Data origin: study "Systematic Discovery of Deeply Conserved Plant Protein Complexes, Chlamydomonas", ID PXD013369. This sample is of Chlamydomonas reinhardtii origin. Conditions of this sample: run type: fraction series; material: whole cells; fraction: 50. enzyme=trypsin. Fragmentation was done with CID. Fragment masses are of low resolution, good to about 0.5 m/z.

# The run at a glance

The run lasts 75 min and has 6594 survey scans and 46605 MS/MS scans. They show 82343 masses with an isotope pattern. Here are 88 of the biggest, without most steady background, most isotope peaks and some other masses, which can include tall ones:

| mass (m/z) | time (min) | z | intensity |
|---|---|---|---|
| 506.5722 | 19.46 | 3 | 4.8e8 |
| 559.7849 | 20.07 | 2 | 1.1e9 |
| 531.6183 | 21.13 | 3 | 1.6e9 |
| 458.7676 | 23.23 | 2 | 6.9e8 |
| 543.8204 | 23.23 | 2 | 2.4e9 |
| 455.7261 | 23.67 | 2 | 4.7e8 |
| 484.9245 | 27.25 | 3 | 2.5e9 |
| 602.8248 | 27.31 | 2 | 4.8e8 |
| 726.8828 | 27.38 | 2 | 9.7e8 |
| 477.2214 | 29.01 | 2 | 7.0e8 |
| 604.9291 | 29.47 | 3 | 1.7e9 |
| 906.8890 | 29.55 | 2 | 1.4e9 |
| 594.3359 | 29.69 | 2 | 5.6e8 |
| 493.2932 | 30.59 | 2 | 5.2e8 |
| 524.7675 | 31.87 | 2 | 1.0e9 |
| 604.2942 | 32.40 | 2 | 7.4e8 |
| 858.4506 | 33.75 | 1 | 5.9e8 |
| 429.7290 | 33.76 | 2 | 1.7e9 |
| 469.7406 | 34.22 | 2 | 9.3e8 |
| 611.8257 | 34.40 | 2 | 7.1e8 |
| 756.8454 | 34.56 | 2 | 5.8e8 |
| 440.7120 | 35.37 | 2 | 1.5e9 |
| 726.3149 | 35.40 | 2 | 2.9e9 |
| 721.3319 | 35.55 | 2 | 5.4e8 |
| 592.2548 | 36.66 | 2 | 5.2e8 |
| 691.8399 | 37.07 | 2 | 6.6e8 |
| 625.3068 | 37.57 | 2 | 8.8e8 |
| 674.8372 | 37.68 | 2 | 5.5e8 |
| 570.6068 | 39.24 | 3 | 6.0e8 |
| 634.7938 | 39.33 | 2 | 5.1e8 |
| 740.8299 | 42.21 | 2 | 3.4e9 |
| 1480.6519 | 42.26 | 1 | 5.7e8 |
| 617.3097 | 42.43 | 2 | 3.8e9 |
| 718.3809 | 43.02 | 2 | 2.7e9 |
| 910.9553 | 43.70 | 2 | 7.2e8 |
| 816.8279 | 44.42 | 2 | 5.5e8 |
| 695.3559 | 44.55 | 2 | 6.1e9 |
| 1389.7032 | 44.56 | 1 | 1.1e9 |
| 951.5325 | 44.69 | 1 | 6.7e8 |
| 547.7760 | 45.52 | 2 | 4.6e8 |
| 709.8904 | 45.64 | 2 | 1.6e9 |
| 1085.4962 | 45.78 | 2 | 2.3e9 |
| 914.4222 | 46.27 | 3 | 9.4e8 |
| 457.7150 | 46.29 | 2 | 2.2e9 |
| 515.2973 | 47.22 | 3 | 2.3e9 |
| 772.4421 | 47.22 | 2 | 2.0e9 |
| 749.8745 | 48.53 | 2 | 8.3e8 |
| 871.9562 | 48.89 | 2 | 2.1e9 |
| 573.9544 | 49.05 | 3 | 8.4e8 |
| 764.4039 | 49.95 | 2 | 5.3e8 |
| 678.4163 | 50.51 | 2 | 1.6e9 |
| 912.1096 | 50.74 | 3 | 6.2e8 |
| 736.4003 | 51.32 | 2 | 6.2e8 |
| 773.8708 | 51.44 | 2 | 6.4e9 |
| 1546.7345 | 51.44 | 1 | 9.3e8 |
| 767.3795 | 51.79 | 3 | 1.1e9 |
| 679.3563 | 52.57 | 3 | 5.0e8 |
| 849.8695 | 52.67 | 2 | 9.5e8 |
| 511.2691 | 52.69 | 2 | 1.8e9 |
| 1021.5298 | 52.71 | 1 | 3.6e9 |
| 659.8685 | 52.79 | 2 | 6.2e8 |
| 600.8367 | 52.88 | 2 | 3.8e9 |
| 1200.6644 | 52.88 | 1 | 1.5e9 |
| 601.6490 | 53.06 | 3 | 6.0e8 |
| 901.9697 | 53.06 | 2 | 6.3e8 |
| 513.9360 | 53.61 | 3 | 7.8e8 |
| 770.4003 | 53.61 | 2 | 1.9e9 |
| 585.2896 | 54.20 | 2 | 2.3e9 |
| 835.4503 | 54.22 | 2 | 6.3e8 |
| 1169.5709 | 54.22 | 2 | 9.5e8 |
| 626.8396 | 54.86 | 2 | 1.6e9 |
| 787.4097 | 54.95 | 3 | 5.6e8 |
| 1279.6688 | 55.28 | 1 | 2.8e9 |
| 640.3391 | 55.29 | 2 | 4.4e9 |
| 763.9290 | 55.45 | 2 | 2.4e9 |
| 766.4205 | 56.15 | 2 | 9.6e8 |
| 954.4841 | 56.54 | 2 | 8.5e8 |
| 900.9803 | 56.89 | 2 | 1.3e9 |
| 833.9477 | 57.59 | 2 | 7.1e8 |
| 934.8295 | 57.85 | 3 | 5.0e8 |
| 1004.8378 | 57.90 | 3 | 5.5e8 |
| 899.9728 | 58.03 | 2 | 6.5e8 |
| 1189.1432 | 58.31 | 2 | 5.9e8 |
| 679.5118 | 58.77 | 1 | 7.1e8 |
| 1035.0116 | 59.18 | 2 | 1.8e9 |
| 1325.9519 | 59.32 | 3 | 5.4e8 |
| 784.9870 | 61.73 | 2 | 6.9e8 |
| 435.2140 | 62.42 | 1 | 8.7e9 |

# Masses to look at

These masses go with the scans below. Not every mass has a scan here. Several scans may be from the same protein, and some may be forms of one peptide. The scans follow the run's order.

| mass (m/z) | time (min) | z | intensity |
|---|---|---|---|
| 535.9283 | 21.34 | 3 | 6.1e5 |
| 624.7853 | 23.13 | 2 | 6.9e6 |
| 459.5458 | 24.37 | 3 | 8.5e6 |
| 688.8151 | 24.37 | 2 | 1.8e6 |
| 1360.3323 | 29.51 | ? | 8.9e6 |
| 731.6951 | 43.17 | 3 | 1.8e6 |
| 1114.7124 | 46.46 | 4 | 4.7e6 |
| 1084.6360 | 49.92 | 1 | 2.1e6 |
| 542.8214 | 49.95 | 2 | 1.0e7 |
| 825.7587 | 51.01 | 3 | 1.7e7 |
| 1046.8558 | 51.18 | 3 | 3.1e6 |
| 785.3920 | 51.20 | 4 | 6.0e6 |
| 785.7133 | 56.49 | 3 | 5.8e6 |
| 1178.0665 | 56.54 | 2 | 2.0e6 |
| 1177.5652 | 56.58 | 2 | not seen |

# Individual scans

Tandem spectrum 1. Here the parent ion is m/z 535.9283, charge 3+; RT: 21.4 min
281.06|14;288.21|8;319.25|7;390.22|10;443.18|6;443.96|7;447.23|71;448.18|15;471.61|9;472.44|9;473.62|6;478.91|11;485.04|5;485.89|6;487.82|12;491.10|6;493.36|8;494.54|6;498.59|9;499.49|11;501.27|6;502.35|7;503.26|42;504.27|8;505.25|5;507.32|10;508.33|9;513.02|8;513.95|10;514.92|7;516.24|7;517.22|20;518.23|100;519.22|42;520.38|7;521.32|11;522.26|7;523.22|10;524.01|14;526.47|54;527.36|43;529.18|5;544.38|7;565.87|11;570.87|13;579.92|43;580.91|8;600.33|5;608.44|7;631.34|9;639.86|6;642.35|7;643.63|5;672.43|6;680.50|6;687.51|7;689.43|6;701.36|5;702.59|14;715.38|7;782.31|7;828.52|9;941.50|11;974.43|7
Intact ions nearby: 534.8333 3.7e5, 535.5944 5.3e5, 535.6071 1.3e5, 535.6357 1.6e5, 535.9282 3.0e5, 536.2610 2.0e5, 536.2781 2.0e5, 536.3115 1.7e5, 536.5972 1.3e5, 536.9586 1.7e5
First choice: VEKADVDGC(+57.02)IAGASGR with an M+1 precursor
Confidence in the match: secure, 99%
Other candidates: none
Protein: tripeptidyl-peptidase II (CHLRE_16g675350v5, A0A2K3CVF8)
Peak assignments:
mz,ion
319.25,y3+
390.22,y4+
447.23,y5+
448.18,y5+ 13C
478.91,b9-H2O++
487.82,b9++
501.27,y6-NH3+
518.23,y6+
519.22,y6+ 13C
544.38,b10++
570.87,b11-H2O++
579.92,b11++
608.44,b12++
631.34,y7+
642.35,b6+
687.51,b14++
974.43,b9+

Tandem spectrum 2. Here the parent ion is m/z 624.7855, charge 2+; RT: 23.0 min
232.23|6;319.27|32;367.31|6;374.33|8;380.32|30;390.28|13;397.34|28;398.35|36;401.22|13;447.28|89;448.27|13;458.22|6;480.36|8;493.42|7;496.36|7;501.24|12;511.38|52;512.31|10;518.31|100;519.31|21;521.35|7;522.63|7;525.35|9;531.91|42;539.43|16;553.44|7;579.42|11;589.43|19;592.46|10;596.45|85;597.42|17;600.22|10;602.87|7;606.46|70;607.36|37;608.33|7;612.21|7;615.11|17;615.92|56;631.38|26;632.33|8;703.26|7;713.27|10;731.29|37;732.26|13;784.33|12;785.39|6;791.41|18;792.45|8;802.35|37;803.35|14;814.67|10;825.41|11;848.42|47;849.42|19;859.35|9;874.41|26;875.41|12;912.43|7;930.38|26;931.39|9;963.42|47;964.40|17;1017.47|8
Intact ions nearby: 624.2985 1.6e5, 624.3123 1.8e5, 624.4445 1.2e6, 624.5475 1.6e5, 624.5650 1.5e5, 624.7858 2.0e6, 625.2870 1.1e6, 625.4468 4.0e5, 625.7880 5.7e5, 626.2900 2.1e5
First choice: ADVDGC(+57.02)IAGASGR
Confidence in the match: secure, 99%
Other candidates: none
Protein: tripeptidyl-peptidase II (CHLRE_16g675350v5, A0A2K3CVF8)
Peak assignments:
mz,ion
232.23,y2+
319.27,y3+
390.28,y4+
401.22,b4+
447.28,y5+
448.27,y5+ 13C
458.22,b5+
501.24,y6-NH3+
518.31,y6+
519.31,y6+ 13C
531.91,y11++
589.43,y12++
600.22,b6-H2O+
615.92,parent-H2O++
631.38,y7+
632.33,y7+ 13C
703.26,a7+
713.27,b7-H2O+
731.29,b7+
732.26,b7+ 13C
784.33,b8-H2O+
785.39,b8-H2O+ 13C
791.41,y8+
792.45,y8+ 13C
802.35,b8+
803.35,b8+ 13C
848.42,y9+
849.42,y9+ 13C
859.35,b9+
912.43,b10-H2O+
930.38,b10+
931.39,b10+ 13C
963.42,y10+
964.40,y10+ 13C
1017.47,b11+

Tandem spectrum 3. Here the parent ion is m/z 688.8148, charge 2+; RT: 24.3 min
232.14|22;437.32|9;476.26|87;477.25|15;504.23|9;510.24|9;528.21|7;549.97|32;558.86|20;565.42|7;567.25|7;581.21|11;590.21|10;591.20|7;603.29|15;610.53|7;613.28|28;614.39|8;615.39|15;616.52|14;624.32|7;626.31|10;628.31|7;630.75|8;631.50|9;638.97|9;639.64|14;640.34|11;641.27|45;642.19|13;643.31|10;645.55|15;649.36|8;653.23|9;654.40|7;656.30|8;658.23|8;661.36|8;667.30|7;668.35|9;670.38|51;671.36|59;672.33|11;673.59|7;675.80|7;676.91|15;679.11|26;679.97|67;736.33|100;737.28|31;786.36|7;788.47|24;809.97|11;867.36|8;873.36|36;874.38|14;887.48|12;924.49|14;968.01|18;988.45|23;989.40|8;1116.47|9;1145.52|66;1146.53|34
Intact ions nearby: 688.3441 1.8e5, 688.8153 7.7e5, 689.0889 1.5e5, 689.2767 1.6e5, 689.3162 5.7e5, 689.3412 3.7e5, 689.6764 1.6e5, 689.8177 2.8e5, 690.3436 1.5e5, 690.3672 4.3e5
First choice: FLQDHPEYDGR
Confidence in the match: secure, 99%
Other candidates: none
Protein: tripeptidyl-peptidase II (CHLRE_16g675350v5, A0A2K3CVF8)
Peak assignments:
mz,ion
232.14,y2+
437.32,y7++
476.26,a4+
504.23,b4+
510.24,y4+
558.86,y9++
613.28,a5+
615.39,y10++
624.32,b5-NH3+
641.27,b5+
642.19,b5+ 13C
679.97,parent-H2O++
736.33,y6+
737.28,y6+ 13C
867.36,b7+
873.36,y7+
874.38,y7+ 13C
988.45,y8+
989.40,y8+ 13C
1116.47,y9+
1145.52,b9+
1146.53,b9+ 13C

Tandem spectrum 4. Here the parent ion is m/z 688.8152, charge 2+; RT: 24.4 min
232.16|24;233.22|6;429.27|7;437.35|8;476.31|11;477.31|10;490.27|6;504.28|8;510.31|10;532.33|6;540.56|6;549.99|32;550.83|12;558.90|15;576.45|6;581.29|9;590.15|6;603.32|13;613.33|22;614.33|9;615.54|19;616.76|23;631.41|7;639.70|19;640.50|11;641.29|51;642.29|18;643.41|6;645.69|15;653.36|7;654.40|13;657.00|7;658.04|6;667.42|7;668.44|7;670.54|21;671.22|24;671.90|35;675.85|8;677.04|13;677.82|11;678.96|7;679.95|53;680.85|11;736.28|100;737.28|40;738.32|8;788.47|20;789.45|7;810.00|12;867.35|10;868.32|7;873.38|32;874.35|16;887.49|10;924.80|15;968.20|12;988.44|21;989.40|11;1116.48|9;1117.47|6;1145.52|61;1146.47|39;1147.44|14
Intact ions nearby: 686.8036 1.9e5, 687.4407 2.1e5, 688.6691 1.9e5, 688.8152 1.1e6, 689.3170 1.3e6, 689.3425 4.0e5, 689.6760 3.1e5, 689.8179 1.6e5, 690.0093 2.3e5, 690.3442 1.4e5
The same precursor as scan 3 and at about the same time. Recurring here: scan 3's y4+, y6+, y7+, y7++, y8+, y9+, y9++ and y10++.
First choice: FLQDHPEYDGR
Confidence in the match: secure, 99%
Other candidates: none
Protein: tripeptidyl-peptidase II (CHLRE_16g675350v5, A0A2K3CVF8)
Peak assignments:
mz,ion
232.16,y2+
437.35,y7++
476.31,a4+
504.28,b4+
510.31,y4+
549.99,y9-H2O++
558.90,y9++
613.33,a5+
615.54,y10++
641.29,b5+
642.29,b5+ 13C
679.95,parent-H2O++
736.28,y6+
737.28,y6+ 13C
867.35,b7+
873.38,y7+
874.35,y7+ 13C
988.44,y8+
989.40,y8+ 13C
1116.48,y9+
1145.52,b9+
1146.47,b9+ 13C

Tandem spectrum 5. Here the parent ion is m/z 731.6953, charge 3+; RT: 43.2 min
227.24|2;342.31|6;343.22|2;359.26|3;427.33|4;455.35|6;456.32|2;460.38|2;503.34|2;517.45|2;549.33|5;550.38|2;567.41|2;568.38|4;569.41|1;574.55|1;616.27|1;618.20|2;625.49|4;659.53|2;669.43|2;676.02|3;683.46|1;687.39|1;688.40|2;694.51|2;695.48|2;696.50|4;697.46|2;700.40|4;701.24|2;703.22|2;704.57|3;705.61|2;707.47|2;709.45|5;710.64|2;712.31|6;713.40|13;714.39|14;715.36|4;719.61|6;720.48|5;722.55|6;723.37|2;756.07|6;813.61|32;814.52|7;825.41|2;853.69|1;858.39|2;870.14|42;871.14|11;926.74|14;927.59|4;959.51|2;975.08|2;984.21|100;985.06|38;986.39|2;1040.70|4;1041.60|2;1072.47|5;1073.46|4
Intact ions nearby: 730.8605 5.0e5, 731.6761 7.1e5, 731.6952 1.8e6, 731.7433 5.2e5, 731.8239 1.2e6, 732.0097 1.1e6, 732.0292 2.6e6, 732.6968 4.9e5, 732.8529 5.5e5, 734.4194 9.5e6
First choice: IIDIIDC(+57.02)TGSGDVDTSRVEK
Confidence in the match: secure, 99%
Other candidates: none
Protein: tripeptidyl-peptidase II (CHLRE_16g675350v5, A0A2K3CVF8)
Peak assignments:
mz,ion
342.31,b3+
455.35,b4+
456.32,b4+ 13C
568.38,b5+
569.41,b5+ 13C
625.49,y12++
676.02,y13++
719.61,y6+
756.07,y14++
813.61,y15++
825.41,b7-H2O+
870.14,y16++
926.74,y17++
984.21,y18++
1040.70,y19++

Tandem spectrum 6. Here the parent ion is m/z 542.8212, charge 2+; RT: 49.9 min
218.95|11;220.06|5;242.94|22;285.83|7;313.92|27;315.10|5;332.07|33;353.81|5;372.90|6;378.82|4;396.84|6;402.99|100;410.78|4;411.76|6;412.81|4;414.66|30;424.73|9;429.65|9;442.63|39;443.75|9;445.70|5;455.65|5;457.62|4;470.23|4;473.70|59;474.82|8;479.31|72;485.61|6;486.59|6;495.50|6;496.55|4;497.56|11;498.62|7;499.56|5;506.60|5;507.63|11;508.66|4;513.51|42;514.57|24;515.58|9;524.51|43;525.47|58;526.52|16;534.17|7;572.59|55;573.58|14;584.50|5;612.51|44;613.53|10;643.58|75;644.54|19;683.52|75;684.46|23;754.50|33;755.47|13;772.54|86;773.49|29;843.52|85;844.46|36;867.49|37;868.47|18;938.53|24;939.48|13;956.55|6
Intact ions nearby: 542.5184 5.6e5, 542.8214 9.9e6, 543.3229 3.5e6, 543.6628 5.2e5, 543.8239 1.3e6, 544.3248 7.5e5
First choice: GAIAEAVAALAK
Confidence in the match: secure, 99%
Other candidates: none
Protein: tripeptidyl-peptidase II (CHLRE_16g675350v5, A0A2K3CVF8)
Peak assignments:
mz,ion
473.70,y5+
474.82,y5+ 13C
495.50,b6-H2O+
513.51,b6+
534.17,parent-H2O++
572.59,y6+
573.58,y6+ 13C
584.50,a7+
612.51,b7+
613.53,b7+ 13C
643.58,y7+
644.54,y7+ 13C
683.52,b8+
684.46,b8+ 13C
754.50,b9+
755.47,b9+ 13C
772.54,y8+
773.49,y8+ 13C
843.52,y9+
844.46,y9+ 13C
867.49,b10+
868.47,b10+ 13C
938.53,b11+
939.48,b11+ 13C

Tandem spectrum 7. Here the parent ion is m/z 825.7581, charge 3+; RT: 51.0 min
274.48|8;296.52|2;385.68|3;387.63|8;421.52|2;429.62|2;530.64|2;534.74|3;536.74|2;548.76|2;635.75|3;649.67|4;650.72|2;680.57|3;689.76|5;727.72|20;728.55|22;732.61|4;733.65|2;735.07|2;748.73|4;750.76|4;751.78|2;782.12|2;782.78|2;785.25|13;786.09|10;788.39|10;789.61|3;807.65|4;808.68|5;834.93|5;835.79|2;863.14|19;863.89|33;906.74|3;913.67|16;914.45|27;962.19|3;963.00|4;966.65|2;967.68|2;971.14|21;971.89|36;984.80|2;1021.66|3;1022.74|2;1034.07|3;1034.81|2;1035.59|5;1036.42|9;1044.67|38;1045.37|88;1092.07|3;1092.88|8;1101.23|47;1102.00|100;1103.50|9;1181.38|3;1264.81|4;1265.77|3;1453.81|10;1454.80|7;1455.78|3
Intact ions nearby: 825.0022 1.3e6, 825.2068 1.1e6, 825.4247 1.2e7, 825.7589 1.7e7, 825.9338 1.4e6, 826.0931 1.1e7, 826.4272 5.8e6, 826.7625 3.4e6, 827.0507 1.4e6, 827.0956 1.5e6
First choice: IC(+57.02)IFDTGVDPGAAGLQITTDGKPK with an M+1 precursor
Confidence in the match: probable, 90%
Other candidates: none
Protein: tripeptidyl-peptidase II (CHLRE_16g675350v5, A0A2K3CVF8)
Peak assignments:
mz,ion
274.48,b2+
387.63,b3+
429.62,y4+
534.74,b4+
649.67,b5+
727.72,y15++
728.55,y7-H2O+
732.61,b6-H2O+
733.65,b6-H2O+ 13C
750.76,b6+
751.78,b6+ 13C
785.25,y16++
807.65,b7+
808.68,b16++
834.93,y17++
863.14,y18++
906.74,b8+
913.67,y19++
971.14,y20++
1021.66,b9+
1022.74,b9+ 13C
1044.67,y21++
1101.23,y22++
1181.38,y23++
1453.81,y15+
1454.80,y15+ 13C

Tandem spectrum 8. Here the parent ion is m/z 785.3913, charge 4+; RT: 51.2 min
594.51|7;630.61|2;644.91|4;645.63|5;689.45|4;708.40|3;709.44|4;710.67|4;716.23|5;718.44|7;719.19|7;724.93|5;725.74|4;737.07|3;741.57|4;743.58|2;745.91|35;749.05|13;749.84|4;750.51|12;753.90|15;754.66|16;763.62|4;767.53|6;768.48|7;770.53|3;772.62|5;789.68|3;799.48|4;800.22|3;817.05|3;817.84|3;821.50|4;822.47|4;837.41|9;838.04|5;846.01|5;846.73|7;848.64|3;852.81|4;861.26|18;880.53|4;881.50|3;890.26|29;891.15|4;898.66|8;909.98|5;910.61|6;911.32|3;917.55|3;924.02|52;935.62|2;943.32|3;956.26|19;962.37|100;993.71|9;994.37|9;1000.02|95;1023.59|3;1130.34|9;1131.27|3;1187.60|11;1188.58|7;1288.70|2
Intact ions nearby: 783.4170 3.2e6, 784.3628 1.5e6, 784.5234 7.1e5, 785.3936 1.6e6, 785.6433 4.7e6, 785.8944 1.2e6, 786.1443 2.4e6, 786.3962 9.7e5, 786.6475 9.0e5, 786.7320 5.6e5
First choice: AALDTSALHPAGSGAGALAAFTPLTNYADEHK
Confidence in the match: probable, 90%
Other candidates: none
Protein: tripeptidyl-peptidase II (CHLRE_16g675350v5, A0A2K3CVF8)
Peak assignments:
mz,ion
753.90,y13++ or y23+++
837.41,y25+++
880.53,b9+
909.98,y17++
993.71,y30-H2O+++
1130.34,y23++
1187.60,y10+
1188.58,y10+ 13C
1288.70,y11+

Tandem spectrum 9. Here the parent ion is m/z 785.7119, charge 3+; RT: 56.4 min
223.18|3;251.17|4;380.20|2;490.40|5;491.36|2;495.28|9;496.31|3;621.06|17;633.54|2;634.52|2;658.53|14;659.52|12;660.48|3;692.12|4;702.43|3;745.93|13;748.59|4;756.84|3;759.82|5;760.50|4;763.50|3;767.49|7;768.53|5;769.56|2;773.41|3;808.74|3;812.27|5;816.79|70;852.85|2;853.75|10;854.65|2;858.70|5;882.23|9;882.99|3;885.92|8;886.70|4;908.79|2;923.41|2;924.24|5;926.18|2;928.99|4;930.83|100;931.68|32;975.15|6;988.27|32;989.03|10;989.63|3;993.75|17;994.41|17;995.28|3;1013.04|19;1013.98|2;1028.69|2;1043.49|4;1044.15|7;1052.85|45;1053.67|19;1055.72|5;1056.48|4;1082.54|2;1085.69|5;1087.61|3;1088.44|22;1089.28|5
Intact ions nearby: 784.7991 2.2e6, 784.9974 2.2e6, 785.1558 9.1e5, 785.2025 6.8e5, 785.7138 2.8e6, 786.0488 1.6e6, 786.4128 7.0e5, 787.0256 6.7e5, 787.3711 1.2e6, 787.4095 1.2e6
First choice: SYEDPGPLIDAVVWHDGAAWR with an M+1 precursor
Confidence in the match: secure, 99%
Other candidates: none
Protein: tripeptidyl-peptidase II (CHLRE_16g675350v5, A0A2K3CVF8)
Peak assignments:
mz,ion
223.18,a2+
251.17,b2+
380.20,b3+
495.28,b4+
496.31,b4+ 13C
748.59,y13++
812.27,y7+
853.75,y15++
882.23,y16++
930.83,y17++
988.27,y18++
1052.85,y19++
1087.61,b10+

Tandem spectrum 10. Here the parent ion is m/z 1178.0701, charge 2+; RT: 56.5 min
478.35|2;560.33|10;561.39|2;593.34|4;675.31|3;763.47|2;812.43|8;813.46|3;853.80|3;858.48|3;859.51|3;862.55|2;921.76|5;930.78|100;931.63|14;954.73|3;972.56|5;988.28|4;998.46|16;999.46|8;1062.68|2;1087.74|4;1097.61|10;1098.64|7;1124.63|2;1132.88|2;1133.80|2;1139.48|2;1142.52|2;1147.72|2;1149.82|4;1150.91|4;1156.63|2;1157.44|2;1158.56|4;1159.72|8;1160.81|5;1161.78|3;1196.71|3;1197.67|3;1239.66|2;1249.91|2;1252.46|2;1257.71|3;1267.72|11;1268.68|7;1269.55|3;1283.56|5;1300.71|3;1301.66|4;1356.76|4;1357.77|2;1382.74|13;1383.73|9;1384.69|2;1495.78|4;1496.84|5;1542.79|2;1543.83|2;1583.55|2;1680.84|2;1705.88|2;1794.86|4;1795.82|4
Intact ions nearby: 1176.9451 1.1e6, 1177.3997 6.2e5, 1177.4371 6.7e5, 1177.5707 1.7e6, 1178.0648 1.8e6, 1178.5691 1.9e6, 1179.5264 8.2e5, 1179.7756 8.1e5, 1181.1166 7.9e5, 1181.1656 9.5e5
First choice: SYEDPGPLIDAVVWHDGAAWR with an M+1 precursor
Confidence in the match: secure, 99%
Other candidates: none
Protein: tripeptidyl-peptidase II (CHLRE_16g675350v5, A0A2K3CVF8)
Peak assignments:
mz,ion
560.33,y5+
561.39,y5+ 13C
675.31,y6+
812.43,y7+
813.46,y7+ 13C
859.51,b8+
930.78,y17++
972.56,b9+
998.46,y8+
999.46,y8+ 13C
1097.61,y9+
1098.64,y9+ 13C
1158.56,b11+
1196.71,y10+
1197.67,y10+ 13C
1239.66,b12-H2O+
1257.71,b12+
1267.72,y11+
1268.68,y11+ 13C
1356.76,b13+
1357.77,b13+ 13C
1382.74,y12+
1383.73,y12+ 13C
1495.78,y13+
1496.84,y13+ 13C
1542.79,b14+
1543.83,b14+ 13C
1705.88,y15+
1794.86,b16+
1795.82,b16+ 13C

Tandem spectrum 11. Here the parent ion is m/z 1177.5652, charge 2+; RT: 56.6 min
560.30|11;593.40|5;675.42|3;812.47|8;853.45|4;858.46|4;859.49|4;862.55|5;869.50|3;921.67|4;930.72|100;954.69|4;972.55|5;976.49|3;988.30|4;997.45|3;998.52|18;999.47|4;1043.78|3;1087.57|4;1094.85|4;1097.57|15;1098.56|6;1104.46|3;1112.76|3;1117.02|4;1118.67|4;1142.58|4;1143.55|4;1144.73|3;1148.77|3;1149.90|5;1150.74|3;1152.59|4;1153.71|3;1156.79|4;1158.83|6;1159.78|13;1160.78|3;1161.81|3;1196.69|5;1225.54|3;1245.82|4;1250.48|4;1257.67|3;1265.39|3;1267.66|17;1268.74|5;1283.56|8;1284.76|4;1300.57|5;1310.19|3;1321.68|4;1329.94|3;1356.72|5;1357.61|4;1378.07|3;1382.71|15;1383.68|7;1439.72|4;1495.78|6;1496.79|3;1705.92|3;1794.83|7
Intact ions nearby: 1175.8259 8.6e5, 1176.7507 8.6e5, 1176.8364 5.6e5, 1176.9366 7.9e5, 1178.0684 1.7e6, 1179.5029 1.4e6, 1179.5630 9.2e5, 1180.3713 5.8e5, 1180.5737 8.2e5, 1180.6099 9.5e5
First choice: SYEDPGPLIDAVVWHDGAAWR
Confidence in the match: secure, 99%
Other candidates: none
Protein: tripeptidyl-peptidase II (CHLRE_16g675350v5, A0A2K3CVF8)
Peak assignments:
mz,ion
560.30,y5+
675.42,y6+
812.47,y7+
853.45,y15++
930.72,y17++
972.55,b9+
998.52,y8+
999.47,y8+ 13C
1087.57,b10+
1097.57,y9+
1098.56,y9+ 13C
1196.69,y10+
1257.67,b12+
1267.66,y11+
1268.74,y11+ 13C
1356.72,b13+
1357.61,b13+ 13C
1382.71,y12+
1383.68,y12+ 13C
1495.78,y13+
1496.79,y13+ 13C
1705.92,y15+
1794.83,b16+

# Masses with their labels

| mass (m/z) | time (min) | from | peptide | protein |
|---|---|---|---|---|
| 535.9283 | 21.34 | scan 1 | VEKADVDGC(+57.02)IAGASGR with an M+1 precursor | tripeptidyl-peptidase II (A0A2K3CVF8) |
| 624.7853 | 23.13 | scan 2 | ADVDGC(+57.02)IAGASGR | tripeptidyl-peptidase II (A0A2K3CVF8) |
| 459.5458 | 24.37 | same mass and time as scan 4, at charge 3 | FLQDHPEYDGR | tripeptidyl-peptidase II (A0A2K3CVF8) |
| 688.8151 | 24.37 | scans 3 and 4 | FLQDHPEYDGR | tripeptidyl-peptidase II (A0A2K3CVF8) |
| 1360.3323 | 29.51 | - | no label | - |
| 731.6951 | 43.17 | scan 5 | IIDIIDC(+57.02)TGSGDVDTSRVEK | tripeptidyl-peptidase II (A0A2K3CVF8) |
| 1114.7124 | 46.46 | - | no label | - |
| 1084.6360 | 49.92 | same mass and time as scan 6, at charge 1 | GAIAEAVAALAK | tripeptidyl-peptidase II (A0A2K3CVF8) |
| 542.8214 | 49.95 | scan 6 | GAIAEAVAALAK | tripeptidyl-peptidase II (A0A2K3CVF8) |
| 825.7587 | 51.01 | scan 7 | IC(+57.02)IFDTGVDPGAAGLQITTDGKPK with an M+1 precursor | tripeptidyl-peptidase II (A0A2K3CVF8) |
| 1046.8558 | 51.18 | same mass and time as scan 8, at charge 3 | AALDTSALHPAGSGAGALAAFTPLTNYADEHK | tripeptidyl-peptidase II (A0A2K3CVF8) |
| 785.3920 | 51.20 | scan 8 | AALDTSALHPAGSGAGALAAFTPLTNYADEHK | tripeptidyl-peptidase II (A0A2K3CVF8) |
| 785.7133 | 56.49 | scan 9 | SYEDPGPLIDAVVWHDGAAWR with an M+1 precursor | tripeptidyl-peptidase II (A0A2K3CVF8) |
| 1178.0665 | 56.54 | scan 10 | SYEDPGPLIDAVVWHDGAAWR with an M+1 precursor | tripeptidyl-peptidase II (A0A2K3CVF8) |
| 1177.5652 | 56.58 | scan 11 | SYEDPGPLIDAVVWHDGAAWR | tripeptidyl-peptidase II (A0A2K3CVF8) |

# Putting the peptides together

- Scans 1, 2, 3, 4, 5, 6, 7, 8, 9, 10 and 11: 8 peptides of tripeptidyl-peptidase II (CHLRE_16g675350v5, A0A2K3CVF8). These scans cover residues 110-120, 124-180, 228-239 and 275-327 of its 1492 residues.